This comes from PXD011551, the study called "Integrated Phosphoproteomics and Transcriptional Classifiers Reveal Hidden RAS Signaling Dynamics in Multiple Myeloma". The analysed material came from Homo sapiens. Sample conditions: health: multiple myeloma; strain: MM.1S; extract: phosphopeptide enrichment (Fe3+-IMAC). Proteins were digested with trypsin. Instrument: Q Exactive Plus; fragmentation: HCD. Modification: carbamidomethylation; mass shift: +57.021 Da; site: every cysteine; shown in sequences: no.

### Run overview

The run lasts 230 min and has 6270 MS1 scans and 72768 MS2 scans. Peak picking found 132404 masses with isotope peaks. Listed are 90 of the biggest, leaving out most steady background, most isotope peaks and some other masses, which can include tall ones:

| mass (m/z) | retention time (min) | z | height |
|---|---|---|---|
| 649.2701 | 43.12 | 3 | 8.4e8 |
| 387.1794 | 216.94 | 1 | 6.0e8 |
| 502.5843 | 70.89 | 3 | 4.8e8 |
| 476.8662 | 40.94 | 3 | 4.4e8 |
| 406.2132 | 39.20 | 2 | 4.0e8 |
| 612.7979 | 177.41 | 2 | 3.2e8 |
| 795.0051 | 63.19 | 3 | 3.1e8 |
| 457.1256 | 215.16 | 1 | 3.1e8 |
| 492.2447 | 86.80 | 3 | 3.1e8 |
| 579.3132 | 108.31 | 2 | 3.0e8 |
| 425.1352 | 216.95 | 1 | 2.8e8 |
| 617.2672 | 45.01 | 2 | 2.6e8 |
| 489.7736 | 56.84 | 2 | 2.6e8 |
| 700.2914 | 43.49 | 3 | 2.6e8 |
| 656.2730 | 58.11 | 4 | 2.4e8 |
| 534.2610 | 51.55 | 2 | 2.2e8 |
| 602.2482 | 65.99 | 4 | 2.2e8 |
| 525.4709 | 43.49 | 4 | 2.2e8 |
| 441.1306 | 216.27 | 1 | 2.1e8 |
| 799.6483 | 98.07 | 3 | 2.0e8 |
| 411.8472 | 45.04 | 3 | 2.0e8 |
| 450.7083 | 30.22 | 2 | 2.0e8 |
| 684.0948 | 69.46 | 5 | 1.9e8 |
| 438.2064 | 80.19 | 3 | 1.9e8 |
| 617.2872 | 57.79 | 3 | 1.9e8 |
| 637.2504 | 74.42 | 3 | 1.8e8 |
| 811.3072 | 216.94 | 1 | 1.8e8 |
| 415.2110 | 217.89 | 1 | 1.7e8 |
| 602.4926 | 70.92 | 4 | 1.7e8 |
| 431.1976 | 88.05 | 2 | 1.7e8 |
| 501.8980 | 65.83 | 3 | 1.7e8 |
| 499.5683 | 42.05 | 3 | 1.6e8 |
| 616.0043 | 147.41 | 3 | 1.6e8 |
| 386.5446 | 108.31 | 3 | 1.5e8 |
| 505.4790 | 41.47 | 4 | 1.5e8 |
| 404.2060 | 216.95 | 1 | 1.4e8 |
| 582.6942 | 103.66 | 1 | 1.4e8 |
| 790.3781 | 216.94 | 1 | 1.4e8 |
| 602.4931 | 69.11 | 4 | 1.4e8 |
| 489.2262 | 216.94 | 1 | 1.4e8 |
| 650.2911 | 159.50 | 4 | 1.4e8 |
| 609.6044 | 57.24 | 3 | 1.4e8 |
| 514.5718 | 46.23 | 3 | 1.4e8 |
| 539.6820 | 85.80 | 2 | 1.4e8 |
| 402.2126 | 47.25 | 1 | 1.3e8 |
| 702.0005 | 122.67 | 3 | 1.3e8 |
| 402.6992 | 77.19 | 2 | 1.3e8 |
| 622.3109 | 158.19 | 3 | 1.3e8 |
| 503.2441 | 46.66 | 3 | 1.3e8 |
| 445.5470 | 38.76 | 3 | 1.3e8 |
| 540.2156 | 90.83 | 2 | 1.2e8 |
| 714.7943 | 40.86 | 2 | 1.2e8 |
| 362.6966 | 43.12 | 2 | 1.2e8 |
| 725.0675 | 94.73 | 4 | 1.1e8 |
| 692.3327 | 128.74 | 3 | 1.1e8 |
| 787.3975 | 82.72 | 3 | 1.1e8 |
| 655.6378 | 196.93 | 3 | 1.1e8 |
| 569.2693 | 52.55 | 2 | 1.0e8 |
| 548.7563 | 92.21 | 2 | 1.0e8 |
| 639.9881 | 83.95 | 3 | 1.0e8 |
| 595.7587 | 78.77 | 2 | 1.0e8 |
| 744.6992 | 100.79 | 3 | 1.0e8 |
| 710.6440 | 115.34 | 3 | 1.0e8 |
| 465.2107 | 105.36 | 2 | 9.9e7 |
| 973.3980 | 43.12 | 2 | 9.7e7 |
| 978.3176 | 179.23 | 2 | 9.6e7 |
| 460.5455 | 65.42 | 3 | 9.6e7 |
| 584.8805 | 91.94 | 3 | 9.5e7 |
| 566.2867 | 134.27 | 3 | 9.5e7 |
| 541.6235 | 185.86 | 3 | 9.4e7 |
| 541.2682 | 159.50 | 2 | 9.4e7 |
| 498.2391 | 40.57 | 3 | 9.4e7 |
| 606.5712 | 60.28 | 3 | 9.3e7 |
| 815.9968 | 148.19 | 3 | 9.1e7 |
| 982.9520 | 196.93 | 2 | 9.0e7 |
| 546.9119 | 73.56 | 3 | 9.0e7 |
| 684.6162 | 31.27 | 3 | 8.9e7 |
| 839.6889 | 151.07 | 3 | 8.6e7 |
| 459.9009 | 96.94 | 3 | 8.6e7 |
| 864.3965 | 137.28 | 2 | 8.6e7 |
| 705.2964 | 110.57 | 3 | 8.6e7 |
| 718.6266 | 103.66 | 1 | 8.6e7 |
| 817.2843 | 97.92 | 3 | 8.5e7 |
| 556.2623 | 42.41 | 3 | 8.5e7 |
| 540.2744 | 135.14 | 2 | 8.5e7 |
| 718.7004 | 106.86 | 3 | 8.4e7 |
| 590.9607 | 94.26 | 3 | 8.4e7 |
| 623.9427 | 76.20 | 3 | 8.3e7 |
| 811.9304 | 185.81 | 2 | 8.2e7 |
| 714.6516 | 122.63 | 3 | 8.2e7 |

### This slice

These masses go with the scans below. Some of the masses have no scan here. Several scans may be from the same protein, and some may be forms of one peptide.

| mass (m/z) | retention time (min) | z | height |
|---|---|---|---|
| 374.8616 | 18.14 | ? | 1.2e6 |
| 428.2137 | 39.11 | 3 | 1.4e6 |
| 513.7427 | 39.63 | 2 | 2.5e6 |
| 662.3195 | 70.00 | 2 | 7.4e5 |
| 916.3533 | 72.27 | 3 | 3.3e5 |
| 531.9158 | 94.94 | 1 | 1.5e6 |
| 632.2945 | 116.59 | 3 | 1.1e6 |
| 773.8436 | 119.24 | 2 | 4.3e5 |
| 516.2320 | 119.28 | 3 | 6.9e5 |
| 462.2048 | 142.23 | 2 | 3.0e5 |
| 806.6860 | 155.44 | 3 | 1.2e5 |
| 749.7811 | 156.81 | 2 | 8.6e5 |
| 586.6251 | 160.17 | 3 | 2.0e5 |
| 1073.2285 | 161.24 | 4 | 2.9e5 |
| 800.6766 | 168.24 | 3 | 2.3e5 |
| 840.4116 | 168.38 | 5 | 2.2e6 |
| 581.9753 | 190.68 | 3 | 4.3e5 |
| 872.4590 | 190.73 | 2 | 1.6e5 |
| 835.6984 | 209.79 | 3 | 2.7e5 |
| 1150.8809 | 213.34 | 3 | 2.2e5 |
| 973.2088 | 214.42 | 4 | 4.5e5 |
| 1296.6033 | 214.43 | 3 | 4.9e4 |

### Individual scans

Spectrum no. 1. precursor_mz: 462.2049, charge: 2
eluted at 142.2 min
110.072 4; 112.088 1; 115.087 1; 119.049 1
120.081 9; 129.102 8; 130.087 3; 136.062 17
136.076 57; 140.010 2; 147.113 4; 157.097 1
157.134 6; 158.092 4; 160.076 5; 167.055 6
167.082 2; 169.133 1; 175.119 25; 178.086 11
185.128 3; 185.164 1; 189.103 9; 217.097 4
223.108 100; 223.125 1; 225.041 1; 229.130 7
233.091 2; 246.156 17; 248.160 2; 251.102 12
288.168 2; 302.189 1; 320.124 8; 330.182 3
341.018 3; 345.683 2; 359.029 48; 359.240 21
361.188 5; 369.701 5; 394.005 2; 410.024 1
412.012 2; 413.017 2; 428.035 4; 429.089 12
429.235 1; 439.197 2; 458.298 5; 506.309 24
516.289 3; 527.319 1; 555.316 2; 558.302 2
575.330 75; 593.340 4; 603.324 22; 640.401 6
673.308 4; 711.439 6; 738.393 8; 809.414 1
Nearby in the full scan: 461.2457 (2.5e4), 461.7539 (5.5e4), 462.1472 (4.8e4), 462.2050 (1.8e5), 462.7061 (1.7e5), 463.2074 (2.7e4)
Possible identities:
* SYS(+79.97)FIAR - 99%
From: Calcium homeostasis endoplasmic reticulum protein (CHERP, Q8IWX8)
Ions assigned: 175.119 y1, 246.156 y2, 359.240 y3, 506.309 y4, 673.308 y5, 251.102 b2, 158.092 y1-17, 229.130 y2-17, 575.330 y5-98, 288.168 y5-98^2, 738.393 y6-98, 369.701 y6-98^2, 233.091 b2-18, 320.124 b3-98, 223.108 a2, 157.134 internal IA-28, 185.128 internal IA, 112.088 imm R-17, 120.081 imm F, 136.076 imm Y

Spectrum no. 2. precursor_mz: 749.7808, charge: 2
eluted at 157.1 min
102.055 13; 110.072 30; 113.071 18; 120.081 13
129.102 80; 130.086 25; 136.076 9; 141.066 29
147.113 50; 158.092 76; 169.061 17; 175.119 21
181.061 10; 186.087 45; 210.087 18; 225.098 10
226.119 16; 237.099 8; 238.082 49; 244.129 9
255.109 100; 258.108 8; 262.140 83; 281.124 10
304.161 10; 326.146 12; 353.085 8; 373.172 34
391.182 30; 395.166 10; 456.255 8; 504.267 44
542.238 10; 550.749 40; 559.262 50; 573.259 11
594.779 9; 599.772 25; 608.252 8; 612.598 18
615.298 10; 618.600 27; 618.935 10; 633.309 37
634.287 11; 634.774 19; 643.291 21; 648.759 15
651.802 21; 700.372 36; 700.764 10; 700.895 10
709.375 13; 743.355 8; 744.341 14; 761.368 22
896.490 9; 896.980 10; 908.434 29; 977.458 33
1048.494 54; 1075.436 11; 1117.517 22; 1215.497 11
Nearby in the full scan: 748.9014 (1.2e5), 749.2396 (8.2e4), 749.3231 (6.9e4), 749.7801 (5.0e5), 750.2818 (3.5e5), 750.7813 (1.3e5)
Possible identities:
* NAS(+79.97)AS(+79.97)FQELEDK - 99%
From: DnaJ homolog subfamily C member 2 (DNAJC2, Q99543)
Ions assigned: 147.113 y1, 262.140 y2, 391.182 y3, 504.267 y4, 633.309 y5, 761.368 y6, 908.434 y7, 1075.436 y8, 186.087 b2, 353.085 b3, 129.102 y1-18, 130.086 y1-17, 244.129 y2-18, 373.172 y3-18, 615.298 y5-18, 743.355 y6-18, 744.341 y6-17, 977.458 y8-98, 1048.494 y9-98, 1215.497 y10-98, 608.252 y10-98^2, 169.061 b2-17, 255.109 b3-98, 326.146 b4-98, 158.092 a2, 258.108 internal QE, 102.055 imm E, 120.081 imm F

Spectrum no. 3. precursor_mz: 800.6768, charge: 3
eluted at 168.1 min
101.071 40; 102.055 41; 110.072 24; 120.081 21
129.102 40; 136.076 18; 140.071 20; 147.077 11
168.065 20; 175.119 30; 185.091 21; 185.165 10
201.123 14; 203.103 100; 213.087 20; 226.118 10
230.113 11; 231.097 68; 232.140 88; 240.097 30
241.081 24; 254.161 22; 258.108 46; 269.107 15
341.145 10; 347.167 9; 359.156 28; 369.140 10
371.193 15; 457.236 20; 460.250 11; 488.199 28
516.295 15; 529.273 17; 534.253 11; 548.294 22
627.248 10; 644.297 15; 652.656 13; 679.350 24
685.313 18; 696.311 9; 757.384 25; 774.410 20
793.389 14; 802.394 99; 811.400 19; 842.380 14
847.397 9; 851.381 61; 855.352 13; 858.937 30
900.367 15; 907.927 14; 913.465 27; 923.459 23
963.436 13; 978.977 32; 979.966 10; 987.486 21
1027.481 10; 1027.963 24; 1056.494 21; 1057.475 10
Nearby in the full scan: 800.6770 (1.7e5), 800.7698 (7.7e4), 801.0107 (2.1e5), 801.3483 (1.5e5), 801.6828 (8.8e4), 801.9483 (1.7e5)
Possible identities:
* TEQELPRPQS(+79.97)PSDLDS(+79.97)LDGR - 98%
From: Atrophin-1 (ATN1, P54259)
Ions assigned: 175.119 y1, 232.140 y2, 347.167 y3, 460.250 y4, 627.248 y5, 855.352 y7, 900.367 y15^2, 231.097 b2, 359.156 b3, 488.199 b4, 529.273 y5-98, 644.297 y6-98, 757.384 y7-98, 1056.494 y10-98, 851.381 y15-98^2, 907.927 y16-98^2, 213.087 b2-18, 341.145 b3-18, 203.103 a2, 371.193 internal QEL, 101.071 imm Q, 102.055 imm E

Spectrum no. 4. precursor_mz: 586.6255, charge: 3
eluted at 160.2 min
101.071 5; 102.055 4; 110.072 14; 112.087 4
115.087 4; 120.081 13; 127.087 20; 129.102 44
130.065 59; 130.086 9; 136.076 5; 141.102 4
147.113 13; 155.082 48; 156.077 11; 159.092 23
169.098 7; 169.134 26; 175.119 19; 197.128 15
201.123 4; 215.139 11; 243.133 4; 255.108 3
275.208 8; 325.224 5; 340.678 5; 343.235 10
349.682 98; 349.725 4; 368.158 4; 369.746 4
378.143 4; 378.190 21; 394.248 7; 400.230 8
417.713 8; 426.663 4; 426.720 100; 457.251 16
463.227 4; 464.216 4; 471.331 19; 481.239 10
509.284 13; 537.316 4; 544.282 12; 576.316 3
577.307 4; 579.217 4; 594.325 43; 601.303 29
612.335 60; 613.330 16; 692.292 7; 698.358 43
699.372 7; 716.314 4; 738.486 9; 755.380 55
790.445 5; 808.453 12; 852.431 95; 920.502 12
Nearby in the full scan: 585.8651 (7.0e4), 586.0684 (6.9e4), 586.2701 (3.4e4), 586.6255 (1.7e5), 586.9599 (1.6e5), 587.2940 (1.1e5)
Possible identities:
* ISQTS(+79.97)LPVPGPGSGPQR - 65%
* ISQT(+79.97)SLPVPGPGSGPQR - 30%
* IS(+79.97)QTSLPVPGPGSGPQR - 5%
From: Isoform 2 of Ribosomal protein S6 kinase alpha-1 (RPS6KA1, Q15418-2)
Ions assigned, taking the likeliest candidate: 175.119 y1, 400.230 y3, 457.251 y4, 544.282 y5, 601.303 y6, 698.358 y7, 349.682 y7^2, 755.380 y8, 378.190 y8^2, 852.431 y9, 426.720 y9^2, 201.123 b2, 340.678 y7-18^2, 417.713 y9-18^2, 579.217 b5-18, 612.335 b6-98, 808.453 b8-98, 127.087 internal PG-28, 155.082 internal PG, 169.134 internal PV-28, 197.128 internal PV, 378.143 internal S(+79.97)LP, 101.071 imm Q, 112.087 imm R-17

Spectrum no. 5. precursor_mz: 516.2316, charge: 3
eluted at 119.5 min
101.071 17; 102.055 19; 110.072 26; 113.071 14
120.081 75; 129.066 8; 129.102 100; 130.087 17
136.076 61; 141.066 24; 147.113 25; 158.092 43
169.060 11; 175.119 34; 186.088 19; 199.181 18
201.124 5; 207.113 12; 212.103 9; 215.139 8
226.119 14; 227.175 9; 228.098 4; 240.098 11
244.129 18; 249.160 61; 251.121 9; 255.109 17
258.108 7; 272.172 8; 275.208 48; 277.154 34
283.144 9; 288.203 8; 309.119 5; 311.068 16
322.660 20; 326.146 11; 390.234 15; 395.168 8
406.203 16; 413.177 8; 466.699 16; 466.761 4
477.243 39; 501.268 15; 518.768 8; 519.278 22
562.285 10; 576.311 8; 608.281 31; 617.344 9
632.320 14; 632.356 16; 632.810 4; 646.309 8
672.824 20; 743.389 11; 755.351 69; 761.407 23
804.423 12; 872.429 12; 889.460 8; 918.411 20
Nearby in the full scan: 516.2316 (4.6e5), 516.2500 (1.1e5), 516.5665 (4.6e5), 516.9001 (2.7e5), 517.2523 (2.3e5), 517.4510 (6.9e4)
Possible identities:
* NAS(+79.97)ASFQELEDKK - 98%
From: DnaJ homolog subfamily C member 2 (DNAJC2, Q99543)
Ions assigned: 147.113 y1, 275.208 y2, 390.234 y3, 519.278 y4, 632.356 y5, 761.407 y6, 889.460 y7, 518.768 y8^2, 562.285 y9^2, 186.088 b2, 129.102 y1-18, 130.087 y1-17, 501.268 y4-18, 743.389 y6-18, 872.429 y7-17, 632.320 y11-98^2, 169.060 b2-17, 255.109 b3-98, 326.146 b4-98, 413.177 b5-98, 158.092 a2, 101.071 imm Q, 102.055 imm E, 120.081 imm F
Likely co-fragmented peptide: IYFMAGSSR/2 at m/z 516.25, with 175.119 y1, 277.154 b2, 406.203 y4, 477.243 y5, 608.281 y6, 755.351 y7, 918.411 y8

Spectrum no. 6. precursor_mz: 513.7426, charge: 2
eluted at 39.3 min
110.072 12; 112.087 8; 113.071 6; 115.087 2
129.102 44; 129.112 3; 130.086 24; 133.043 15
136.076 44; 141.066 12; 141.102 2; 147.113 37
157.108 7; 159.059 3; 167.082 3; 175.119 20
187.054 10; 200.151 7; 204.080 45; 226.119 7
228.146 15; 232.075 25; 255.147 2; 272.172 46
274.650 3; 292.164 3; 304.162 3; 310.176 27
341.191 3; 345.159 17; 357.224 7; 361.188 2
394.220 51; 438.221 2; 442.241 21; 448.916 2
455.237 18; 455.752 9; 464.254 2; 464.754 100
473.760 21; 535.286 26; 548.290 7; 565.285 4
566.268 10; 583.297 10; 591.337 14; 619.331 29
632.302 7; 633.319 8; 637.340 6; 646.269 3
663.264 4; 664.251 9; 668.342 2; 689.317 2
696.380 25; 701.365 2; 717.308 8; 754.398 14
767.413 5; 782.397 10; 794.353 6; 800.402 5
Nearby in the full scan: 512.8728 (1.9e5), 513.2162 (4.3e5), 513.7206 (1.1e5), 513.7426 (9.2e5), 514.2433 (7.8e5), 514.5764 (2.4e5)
Possible identities:
* RAPS(+79.97)PGAYK - 99%
From: Atrophin-1 (ATN1, P54259)
Ions assigned: 147.113 y1, 310.176 y2, 535.286 y5, 228.146 b2, 646.269 b6, 717.308 b7, 129.102 y1-18, 130.086 y1-17, 292.164 y2-18, 701.365 y7-98, 394.220 b4-98, 548.290 b6-98, 274.650 b6-98^2, 619.331 b7-98, 782.397 b8-98, 129.112 a1, 200.151 a2, 689.317 a7, 464.754 p-98^2, 226.119 internal PGA, 112.087 imm R-17, 136.076 imm Y

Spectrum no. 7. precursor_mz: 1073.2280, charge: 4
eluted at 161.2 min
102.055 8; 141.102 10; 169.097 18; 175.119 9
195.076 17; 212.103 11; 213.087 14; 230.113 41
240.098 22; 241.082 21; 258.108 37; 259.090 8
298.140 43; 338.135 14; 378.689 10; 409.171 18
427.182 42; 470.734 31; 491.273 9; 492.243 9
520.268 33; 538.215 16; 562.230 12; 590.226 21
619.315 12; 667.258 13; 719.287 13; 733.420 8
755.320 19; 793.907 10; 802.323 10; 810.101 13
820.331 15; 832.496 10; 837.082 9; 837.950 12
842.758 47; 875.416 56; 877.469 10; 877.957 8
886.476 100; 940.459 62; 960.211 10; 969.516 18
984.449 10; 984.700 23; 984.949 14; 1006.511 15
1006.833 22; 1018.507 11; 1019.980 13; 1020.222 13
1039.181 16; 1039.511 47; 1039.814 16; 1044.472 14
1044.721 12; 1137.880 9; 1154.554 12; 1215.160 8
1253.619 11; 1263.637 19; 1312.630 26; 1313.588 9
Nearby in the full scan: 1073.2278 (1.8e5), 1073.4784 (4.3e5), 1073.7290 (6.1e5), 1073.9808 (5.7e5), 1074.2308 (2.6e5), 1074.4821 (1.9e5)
Possible identities:
* QEPAEEYETPES(+79.97)PVPPARS(+79.97)PS(+79.97)PPPKVVDVPSHASQSAR - 45%
* QEPAEEYET(+79.97)PESPVPPARS(+79.97)PS(+79.97)PPPKVVDVPSHASQSAR - 35%
* QEPAEEY(+79.97)ETPESPVPPARS(+79.97)PS(+79.97)PPPKVVDVPSHASQSAR - 5%
From: Atrophin-1 (ATN1, P54259)
Ions assigned, taking the likeliest candidate: 175.119 y1, 619.315 y6, 378.689 y7^2, 940.459 y9, 470.734 y9^2, 520.268 y10^2, 1154.554 y11, 1253.619 y12, 837.950 y16^2, 886.476 y17^2, 1018.507 y19^2, 1312.630 y24^2, 875.416 y24^3, 258.108 b2, 877.469 y17-18^2, 877.957 y17-17^2, 969.516 y19-98^2, 1263.637 y24-98^2, 240.098 b2-18, 241.082 b2-17, 338.135 b3-17, 409.171 b4-17, 538.215 b5-17, 667.258 b6-17, 230.113 a2, 141.102 internal PA-28, 169.097 internal PA, 298.140 internal EPA, 427.182 internal EPAE, 590.226 internal PES(+79.97)PV, 719.287 internal PAEEYE, 102.055 imm E

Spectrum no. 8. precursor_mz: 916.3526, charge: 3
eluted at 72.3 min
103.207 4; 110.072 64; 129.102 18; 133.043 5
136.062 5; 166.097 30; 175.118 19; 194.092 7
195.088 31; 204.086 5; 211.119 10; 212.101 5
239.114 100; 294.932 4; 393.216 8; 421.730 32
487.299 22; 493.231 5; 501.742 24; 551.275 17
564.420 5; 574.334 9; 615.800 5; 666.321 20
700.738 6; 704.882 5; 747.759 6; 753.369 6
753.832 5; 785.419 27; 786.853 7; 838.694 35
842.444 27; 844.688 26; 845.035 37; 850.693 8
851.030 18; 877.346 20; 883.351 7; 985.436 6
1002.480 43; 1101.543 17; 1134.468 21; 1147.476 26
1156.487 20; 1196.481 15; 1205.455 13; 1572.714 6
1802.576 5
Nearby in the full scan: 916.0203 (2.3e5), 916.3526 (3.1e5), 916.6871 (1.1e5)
Possible identities:
* HTPNTS(+79.97)DNEGS(+79.97)DTEVCGPNSPSKR via the M+1 peak - 55%
* HTPNT(+79.97)SDNEGS(+79.97)DTEVCGPNSPSKR via the M+1 peak - 30%
From: PDZ domain-containing protein 8 (PDZD8, Q8NEN9)
Ions assigned, taking the likeliest candidate: 175.118 y1, 487.299 y4, 574.334 y5, 785.419 y7, 393.216 y7^2, 842.444 y8, 421.730 y8^2, 1002.480 y9, 501.742 y9^2, 1101.543 y10, 551.275 y10^2, 615.800 y11^2, 666.321 y12^2, 239.114 b2, 985.436 y9-17, 493.231 y9-17^2, 1572.714 y15-98, 786.853 y15-98^2, 211.119 a2, 883.351 p-98^3, 212.101 internal PN, 110.072 imm H, 133.043 imm C(cam)

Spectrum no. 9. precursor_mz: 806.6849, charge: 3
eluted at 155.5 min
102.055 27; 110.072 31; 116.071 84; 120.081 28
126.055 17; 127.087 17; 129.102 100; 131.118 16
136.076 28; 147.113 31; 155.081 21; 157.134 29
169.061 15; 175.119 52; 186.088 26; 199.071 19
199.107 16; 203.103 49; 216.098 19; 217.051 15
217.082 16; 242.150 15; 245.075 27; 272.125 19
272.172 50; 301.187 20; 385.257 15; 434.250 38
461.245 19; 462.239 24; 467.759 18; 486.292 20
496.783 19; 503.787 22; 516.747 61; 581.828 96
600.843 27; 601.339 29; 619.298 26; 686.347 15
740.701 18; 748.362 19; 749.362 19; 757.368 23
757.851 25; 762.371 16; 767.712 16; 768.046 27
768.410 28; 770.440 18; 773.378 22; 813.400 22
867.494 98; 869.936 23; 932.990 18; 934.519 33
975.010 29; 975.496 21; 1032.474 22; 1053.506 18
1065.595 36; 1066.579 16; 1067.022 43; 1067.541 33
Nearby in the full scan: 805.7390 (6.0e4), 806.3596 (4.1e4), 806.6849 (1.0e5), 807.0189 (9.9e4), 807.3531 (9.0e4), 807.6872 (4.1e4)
Possible identities:
* DEEQS(+79.97)EADAGSGPPTPGPTTLGPK - 70%
* DEEQSEADAGS(+79.97)GPPTPGPTTLGPK - 20%
From: Helicase SRCAP (SRCAP, Q6ZRS2)
Ions assigned, taking the likeliest candidate: 147.113 y1, 301.187 y3, 770.440 y8, 867.494 y9, 434.250 y9^2, 1065.595 y11, 581.828 y12^2, 245.075 b2, 129.102 y1-18, 217.082 a2, 216.098 internal AGS, 102.055 imm E

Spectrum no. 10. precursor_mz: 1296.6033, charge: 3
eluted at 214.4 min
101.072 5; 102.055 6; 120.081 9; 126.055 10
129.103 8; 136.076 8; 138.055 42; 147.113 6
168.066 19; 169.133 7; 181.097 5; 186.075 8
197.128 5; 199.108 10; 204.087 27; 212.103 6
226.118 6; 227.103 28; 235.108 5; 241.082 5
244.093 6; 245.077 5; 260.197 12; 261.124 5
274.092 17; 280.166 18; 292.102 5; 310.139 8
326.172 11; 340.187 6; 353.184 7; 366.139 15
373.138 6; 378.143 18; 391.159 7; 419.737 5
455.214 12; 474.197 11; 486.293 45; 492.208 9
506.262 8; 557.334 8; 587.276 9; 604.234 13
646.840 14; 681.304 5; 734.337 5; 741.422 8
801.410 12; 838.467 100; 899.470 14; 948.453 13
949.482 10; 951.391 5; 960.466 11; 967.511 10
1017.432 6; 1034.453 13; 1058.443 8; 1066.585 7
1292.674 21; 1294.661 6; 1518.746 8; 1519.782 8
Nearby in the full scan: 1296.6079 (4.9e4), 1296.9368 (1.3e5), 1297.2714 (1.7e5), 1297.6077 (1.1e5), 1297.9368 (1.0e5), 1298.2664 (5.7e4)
Possible identities:
* DFQTLENWMLQTLNEEPVT(+79.97)PEPEVEPPSAPELK - 99%
From: Thioredoxin domain-containing protein 5 (TXNDC5, Q8NBS9)
Ions assigned: 147.113 y1, 260.197 y2, 486.293 y4, 557.334 y5, 741.422 y7, 838.467 y8, 419.737 y8^2, 967.511 y9, 1066.585 y10, 1292.674 y12, 646.840 y12^2, 948.453 y17^2, 391.159 b3, 492.208 b4, 734.337 b6, 1034.453 b8, 129.103 y1-18, 801.410 y15-98^2, 899.470 y17-98^2, 474.197 b4-18, 587.276 b5-18, 1017.432 b8-17, 235.108 a2, 169.133 internal PV-28, 197.128 internal PV, 199.108 internal EP-28, 227.103 internal EP, 244.093 internal EN, 326.172 internal EPV, 340.187 internal PEL, 353.184 internal PPSA, 373.138 internal NEE, 378.143 internal PVT(+79.97), 455.214 internal EEPV, 604.234 internal PVT(+79.97)PE, 101.072 imm Q, 102.055 imm E, 120.081 imm F

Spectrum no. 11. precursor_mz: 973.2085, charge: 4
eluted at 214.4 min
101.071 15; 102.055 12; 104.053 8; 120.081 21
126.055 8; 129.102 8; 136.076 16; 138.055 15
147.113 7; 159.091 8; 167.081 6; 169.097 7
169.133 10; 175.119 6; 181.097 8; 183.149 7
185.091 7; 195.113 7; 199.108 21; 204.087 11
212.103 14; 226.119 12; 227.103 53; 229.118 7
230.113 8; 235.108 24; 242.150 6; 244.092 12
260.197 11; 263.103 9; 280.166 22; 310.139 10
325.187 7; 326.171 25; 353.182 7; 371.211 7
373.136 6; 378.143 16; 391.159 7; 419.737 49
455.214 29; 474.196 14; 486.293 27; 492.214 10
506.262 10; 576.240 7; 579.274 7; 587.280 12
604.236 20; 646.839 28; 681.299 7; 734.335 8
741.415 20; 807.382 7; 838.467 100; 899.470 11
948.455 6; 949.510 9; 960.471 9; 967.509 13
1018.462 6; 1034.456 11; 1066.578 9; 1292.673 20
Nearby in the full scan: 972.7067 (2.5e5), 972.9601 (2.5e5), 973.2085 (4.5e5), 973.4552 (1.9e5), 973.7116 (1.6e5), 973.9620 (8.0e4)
Possible identities:
* DFQTLENWMLQTLNEEPVT(+79.97)PEPEVEPPSAPELK via the M+2 peak - 85%
From: Thioredoxin domain-containing protein 5 (TXNDC5, Q8NBS9)
Ions assigned: 147.113 y1, 260.197 y2, 486.293 y4, 741.415 y7, 371.211 y7^2, 838.467 y8, 419.737 y8^2, 967.509 y9, 1066.578 y10, 1292.673 y12, 646.839 y12^2, 948.455 y17^2, 263.103 b2, 391.159 b3, 492.214 b4, 734.335 b6, 1034.456 b8, 129.102 y1-18, 899.470 y17-98^2, 474.196 b4-18, 587.280 b5-18, 235.108 a2, 167.081 internal PS-18, 169.097 internal AP, 185.091 internal PS, 195.113 internal PP, 199.108 internal EP-28, 212.103 internal QT-18, 227.103 internal EP, 229.118 internal EV, 230.113 internal QT, 242.150 internal LQ, 244.092 internal EN, 326.171 internal EPV, 353.182 internal PPSA, 373.136 internal NEE, 378.143 internal PVT(+79.97), 455.214 internal EEPV, 579.274 internal PPSAPE, 604.236 internal PVT(+79.97)PE, 101.071 imm Q, 102.055 imm E, 104.053 imm M, 120.081 imm F, 159.091 imm W

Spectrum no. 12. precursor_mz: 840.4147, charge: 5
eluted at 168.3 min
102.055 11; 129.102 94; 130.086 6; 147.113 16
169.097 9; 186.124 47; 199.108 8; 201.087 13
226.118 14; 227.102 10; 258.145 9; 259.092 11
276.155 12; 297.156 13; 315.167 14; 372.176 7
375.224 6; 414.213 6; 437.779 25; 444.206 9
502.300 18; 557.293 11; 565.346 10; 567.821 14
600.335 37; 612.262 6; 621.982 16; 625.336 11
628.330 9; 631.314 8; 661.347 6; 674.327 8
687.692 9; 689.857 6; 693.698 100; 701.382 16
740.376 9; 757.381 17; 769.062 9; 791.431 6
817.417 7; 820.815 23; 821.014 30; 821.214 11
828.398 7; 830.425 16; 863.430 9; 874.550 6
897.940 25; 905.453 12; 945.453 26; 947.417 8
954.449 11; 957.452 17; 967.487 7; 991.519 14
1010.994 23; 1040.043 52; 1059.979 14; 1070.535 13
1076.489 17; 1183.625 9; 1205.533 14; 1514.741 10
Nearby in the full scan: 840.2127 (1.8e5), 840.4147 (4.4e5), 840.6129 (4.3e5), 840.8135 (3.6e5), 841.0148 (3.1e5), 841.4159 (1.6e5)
Possible identities: none found

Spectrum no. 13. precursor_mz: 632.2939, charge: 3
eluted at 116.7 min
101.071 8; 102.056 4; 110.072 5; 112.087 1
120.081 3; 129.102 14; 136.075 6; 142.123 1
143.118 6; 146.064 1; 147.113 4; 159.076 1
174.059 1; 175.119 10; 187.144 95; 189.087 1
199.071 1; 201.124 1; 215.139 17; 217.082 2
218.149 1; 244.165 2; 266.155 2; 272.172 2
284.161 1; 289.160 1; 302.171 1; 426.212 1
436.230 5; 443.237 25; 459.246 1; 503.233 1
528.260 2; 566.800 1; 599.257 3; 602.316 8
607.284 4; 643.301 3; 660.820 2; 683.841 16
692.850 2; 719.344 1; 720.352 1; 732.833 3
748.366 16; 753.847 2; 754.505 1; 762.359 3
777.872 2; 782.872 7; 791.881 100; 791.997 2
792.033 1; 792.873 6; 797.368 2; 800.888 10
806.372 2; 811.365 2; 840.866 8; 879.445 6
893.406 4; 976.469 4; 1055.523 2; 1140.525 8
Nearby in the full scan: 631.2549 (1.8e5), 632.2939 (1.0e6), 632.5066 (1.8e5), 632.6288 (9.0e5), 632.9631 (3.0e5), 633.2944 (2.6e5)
Possible identities:
* TLSEYARPHVMS(+79.97)PGNR - 99%
From: Atrophin-1 (ATN1, P54259)
Ions assigned: 175.119 y1, 289.160 y2, 443.237 y4, 732.833 y12^2, 840.866 y14^2, 215.139 b2, 302.171 b3, 1055.523 b9, 528.260 b9^2, 426.212 y4-17, 643.301 y6-98, 976.469 y9-98, 566.800 y10-98^2, 602.316 y11-98^2, 683.841 y12-98^2, 748.366 y13-98^2, 791.881 y14-98^2, 284.161 b3-18, 187.144 a2, 189.087 internal SE-28, 199.071 internal SE-18, 201.124 internal LS, 217.082 internal SE, 102.056 imm E, 110.072 imm H, 112.087 imm R-17, 136.075 imm Y

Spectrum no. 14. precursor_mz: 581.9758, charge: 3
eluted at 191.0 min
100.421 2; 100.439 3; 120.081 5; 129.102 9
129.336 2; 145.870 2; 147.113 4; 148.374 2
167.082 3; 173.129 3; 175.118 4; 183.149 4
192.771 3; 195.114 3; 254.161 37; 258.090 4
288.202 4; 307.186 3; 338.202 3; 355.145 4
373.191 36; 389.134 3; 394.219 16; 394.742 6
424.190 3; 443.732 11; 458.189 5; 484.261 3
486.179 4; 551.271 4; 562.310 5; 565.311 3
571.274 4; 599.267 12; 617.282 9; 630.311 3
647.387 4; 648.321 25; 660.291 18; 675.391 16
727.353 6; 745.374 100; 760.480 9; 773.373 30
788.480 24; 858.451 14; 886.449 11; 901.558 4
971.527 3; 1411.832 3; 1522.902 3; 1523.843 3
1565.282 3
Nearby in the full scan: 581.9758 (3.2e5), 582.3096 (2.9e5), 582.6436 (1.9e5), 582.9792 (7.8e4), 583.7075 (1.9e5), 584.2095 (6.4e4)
Possible identities:
* RPAS(+79.97)PALLLPPCMLK - 99%
From: Transcription factor IIIB 50 kDa subunit (BRF2, Q9HAW0)
Ions assigned: 147.113 y1, 551.271 y4, 648.321 y5, 745.374 y6, 373.191 y6^2, 858.451 y7, 971.527 y8, 254.161 b2, 660.291 b6, 773.373 b7, 886.449 b8, 443.732 b8^2, 129.102 y1-18, 307.186 b3-18, 394.219 b4-98, 562.310 b6-98, 675.391 b7-98, 338.202 b7-98^2, 788.480 b8-98, 394.742 b8-98^2, 901.558 b9-98, 195.114 internal PP, 258.090 internal PC, 355.145 internal PPC, 389.134 internal PCM, 599.267 internal PPCML

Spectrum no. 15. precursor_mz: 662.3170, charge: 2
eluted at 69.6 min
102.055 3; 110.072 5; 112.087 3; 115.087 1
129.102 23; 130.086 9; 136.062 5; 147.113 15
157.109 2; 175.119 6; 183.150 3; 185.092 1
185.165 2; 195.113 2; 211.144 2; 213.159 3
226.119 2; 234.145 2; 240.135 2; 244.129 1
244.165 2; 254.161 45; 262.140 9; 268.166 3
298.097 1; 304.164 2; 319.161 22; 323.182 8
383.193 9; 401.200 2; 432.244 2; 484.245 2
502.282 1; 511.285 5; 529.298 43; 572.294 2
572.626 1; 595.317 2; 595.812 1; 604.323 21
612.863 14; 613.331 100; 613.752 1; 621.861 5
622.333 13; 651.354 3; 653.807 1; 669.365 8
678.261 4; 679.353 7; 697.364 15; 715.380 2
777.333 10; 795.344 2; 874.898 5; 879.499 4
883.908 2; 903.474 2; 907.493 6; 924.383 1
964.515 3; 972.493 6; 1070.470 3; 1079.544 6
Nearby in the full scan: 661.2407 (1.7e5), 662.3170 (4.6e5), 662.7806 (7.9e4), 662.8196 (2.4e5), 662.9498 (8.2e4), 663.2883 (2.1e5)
Possible identities:
* RPS(+79.97)STSVPLGDK - 90%
From: Nuclear distribution protein nudE homolog 1 (NDE1, Q9NXR1)
Ions assigned: 147.113 y1, 262.140 y2, 319.161 y3, 432.244 y4, 529.298 y5, 903.474 y9, 1070.470 y10, 254.161 b2, 795.344 b7, 129.102 y1-18, 130.086 y1-17, 244.129 y2-18, 511.285 y5-18, 972.493 y10-98, 323.182 b3-98, 678.261 b6-18, 697.364 b7-98, 777.333 b7-18, 907.493 b9-98, 964.515 b10-98, 1079.544 b11-98, 613.331 p-98^2, 653.807 p-17^2, 183.150 internal PL-28, 211.144 internal PL, 268.166 internal PLG, 383.193 internal PLGD, 112.087 imm R-17

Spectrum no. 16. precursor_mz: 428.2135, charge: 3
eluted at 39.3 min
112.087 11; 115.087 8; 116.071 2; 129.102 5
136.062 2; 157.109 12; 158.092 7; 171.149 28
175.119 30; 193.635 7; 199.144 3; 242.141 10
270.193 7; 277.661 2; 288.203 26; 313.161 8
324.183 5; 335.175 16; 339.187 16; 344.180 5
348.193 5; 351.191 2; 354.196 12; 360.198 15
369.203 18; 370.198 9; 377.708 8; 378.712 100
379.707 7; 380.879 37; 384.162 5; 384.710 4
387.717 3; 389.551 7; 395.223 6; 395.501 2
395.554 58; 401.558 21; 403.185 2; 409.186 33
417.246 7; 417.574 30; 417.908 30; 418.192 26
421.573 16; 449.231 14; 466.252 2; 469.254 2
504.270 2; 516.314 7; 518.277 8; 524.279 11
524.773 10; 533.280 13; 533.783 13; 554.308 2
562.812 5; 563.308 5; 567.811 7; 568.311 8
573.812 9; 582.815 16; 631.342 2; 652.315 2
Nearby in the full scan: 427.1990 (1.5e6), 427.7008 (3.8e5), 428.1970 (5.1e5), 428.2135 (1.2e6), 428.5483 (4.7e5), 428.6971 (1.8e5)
Possible identities:
* RRTS(+79.97)ADVEIR - 70%
* RRT(+79.97)SADVEIR - 30%
From: Helicase SRCAP (SRCAP, Q6ZRS2)
Ions assigned, taking the likeliest candidate: 175.119 y1, 288.203 y2, 417.246 y3, 516.314 y4, 631.342 y5, 157.109 b2^2, 384.162 b6^2, 158.092 y1-17, 270.193 y2-18, 242.141 b4-98^2, 277.661 b5-98^2, 335.175 b6-98^2, 384.710 b7-98^2, 449.231 b8-98^2, 395.554 p-98^3, 112.087 imm R-17

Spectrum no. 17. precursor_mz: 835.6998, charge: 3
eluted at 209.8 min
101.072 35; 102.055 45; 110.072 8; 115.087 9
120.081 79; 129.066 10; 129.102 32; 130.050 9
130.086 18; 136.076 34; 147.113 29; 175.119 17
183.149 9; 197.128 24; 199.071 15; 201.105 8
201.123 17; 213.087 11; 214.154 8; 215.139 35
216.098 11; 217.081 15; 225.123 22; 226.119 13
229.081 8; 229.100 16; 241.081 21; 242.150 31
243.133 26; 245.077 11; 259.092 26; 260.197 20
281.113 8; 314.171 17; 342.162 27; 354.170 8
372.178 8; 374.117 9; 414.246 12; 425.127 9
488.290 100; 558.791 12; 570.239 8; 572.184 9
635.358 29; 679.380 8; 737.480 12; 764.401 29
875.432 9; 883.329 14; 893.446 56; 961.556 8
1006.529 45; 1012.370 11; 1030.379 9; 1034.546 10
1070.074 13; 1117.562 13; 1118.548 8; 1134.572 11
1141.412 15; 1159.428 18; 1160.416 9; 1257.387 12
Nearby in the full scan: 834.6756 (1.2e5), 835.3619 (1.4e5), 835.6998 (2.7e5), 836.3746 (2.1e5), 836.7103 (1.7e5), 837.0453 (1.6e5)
Possible identities:
* ELSEES(+79.97)EDEELQLEEFPMLK via the M+1 peak - 55%
* ELS(+79.97)EESEDEELQLEEFPMLK via the M+1 peak - 45%
From: DnaJ homolog subfamily C member 2 (DNAJC2, Q99543)
Ions assigned, taking the likeliest candidate: 147.113 y1, 260.197 y2, 488.290 y4, 635.358 y5, 764.401 y6, 893.446 y7, 1006.529 y8, 243.133 b2, 129.102 y1-18, 130.086 y1-17, 1117.562 y9-17, 558.791 y9-18^2, 225.123 b2-18, 570.239 b5-18, 1030.379 b9-98, 1159.428 b10-98, 102.055 a1, 215.139 a2, 199.071 internal SE-18, 201.105 internal PM-28, 201.123 internal LS, 214.154 internal LQ-28, 217.081 internal SE, 229.100 internal PM, 241.081 internal EE-18, 242.150 internal LQ, 245.077 internal ED, 259.092 internal EE, 372.178 internal EEL, 374.117 internal EDE, 101.072 imm Q, 120.081 imm F

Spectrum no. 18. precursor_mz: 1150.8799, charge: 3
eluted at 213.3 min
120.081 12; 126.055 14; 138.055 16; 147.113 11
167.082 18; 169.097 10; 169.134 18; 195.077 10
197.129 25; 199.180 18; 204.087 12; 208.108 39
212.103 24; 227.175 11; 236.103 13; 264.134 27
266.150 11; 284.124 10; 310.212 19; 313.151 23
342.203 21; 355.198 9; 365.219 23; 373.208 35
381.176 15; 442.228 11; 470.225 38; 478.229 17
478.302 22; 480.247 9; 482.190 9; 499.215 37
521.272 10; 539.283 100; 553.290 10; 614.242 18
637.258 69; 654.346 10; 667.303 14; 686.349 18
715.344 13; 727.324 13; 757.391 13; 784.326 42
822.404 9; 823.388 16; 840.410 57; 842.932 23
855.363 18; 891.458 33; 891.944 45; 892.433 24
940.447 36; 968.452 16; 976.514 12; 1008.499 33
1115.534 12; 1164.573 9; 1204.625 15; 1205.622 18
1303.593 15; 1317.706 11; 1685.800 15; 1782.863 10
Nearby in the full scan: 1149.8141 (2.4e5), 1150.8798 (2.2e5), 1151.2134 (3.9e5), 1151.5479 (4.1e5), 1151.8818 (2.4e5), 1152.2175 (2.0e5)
Possible identities:
* ILDPNTGEPAPVLSS(+79.97)PPPADVSTFLAFPS(+79.97)PEK - 85%
* ILDPNTGEPAPVLS(+79.97)SPPPADVSTFLAFPS(+79.97)PEK - 15%
From: Ran GTPase-activating protein 1 (RANGAP1, P46060)
Ions assigned, taking the likeliest candidate: 147.113 y1, 373.208 y3, 637.258 y5, 784.326 y6, 855.363 y7, 968.452 y8, 1303.593 y11, 1685.800 y15, 940.447 y17^2, 227.175 b2, 342.203 b3, 553.290 b5, 654.346 b6, 840.410 b8, 1008.499 b10, 1204.625 b12, 1317.706 b13, 355.198 y3-18, 442.228 y4-98, 539.283 y5-98, 686.349 y6-98, 757.391 y7-98, 1205.622 y11-98, 842.932 y16-98^2, 891.458 y17-98^2, 822.404 b8-18, 823.388 b8-17, 199.180 a2, 169.097 internal PA, 169.134 internal PV-28, 197.129 internal PV, 212.103 internal PN, 266.150 internal PAP, 284.124 internal GEP, 310.212 internal PVL, 313.151 internal PNT, 365.219 internal PAPV, 381.176 internal PPAD, 470.225 internal PADVS, 478.229 internal PPPAD, 478.302 internal PAPVL, 480.247 internal PPADV, 499.215 internal PNTGE, 120.081 imm F

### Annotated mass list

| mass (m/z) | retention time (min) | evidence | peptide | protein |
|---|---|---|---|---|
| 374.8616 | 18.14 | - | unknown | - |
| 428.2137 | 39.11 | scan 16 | RRTS(+79.97)ADVEIR (site uncertain) | SRCAP |
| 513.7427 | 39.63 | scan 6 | RAPS(+79.97)PGAYK | ATN1 |
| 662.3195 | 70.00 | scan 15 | RPS(+79.97)STSVPLGDK | NDE1 |
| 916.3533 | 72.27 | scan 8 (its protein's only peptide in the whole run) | HTPNTS(+79.97)DNEGS(+79.97)DTEVCGPNSPSKR via the M+1 peak (site uncertain) | PDZD8 (rests on one peptide) |
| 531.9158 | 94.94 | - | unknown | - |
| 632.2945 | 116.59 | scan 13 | TLSEYARPHVMS(+79.97)PGNR | ATN1 |
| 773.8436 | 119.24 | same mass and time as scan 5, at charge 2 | NAS(+79.97)ASFQELEDKK | DNAJC2 |
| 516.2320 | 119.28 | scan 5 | NAS(+79.97)ASFQELEDKK | DNAJC2 |
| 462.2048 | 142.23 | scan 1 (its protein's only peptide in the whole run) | SYS(+79.97)FIAR | CHERP (rests on one peptide) |
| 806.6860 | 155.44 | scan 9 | DEEQS(+79.97)EADAGSGPPTPGPTTLGPK (site uncertain) | SRCAP |
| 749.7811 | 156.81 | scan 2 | NAS(+79.97)AS(+79.97)FQELEDK | DNAJC2 |
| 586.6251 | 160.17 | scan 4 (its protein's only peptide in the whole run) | ISQTS(+79.97)LPVPGPGSGPQR (site uncertain) | RPS6KA1 (rests on one peptide) |
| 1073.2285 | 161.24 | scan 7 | QEPAEEYETPES(+79.97)PVPPARS(+79.97)PS(+79.97)PPPKVVDVPSHASQSAR (site uncertain) | ATN1 |
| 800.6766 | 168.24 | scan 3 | TEQELPRPQS(+79.97)PSDLDS(+79.97)LDGR | ATN1 |
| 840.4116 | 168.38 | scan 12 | unknown | - |
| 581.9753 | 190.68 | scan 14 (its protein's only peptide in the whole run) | RPAS(+79.97)PALLLPPCMLK | BRF2 (rests on one peptide) |
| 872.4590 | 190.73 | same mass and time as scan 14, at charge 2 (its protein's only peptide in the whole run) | RPAS(+79.97)PALLLPPCMLK | BRF2 (rests on one peptide) |
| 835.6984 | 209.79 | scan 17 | ELSEES(+79.97)EDEELQLEEFPMLK via the M+1 peak (site uncertain) | DNAJC2 |
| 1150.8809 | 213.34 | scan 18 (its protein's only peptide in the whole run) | ILDPNTGEPAPVLSS(+79.97)PPPADVSTFLAFPS(+79.97)PEK (site uncertain) | RANGAP1 (rests on one peptide) |
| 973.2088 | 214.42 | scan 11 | DFQTLENWMLQTLNEEPVT(+79.97)PEPEVEPPSAPELK via the M+2 peak | TXNDC5 |
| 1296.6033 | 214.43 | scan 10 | DFQTLENWMLQTLNEEPVT(+79.97)PEPEVEPPSAPELK | TXNDC5 |

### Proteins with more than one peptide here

- Scans 2, 5 and 17: 3 peptides of DnaJ homolog subfamily C member 2 (DNAJC2, Q99543). These scans cover residues 45-77 of its 621 residues.
- Scans 3, 6, 7 and 13: 4 peptides of Atrophin-1 (ATN1, P54259). These scans cover residues 92-111, 642-650, 728-765 and 885-900 of its 1190 residues.
- Scans 9 and 16: 2 peptides of Helicase SRCAP (SRCAP, Q6ZRS2). These scans cover residues 558-581 and 2722-2731 of its 3230 residues.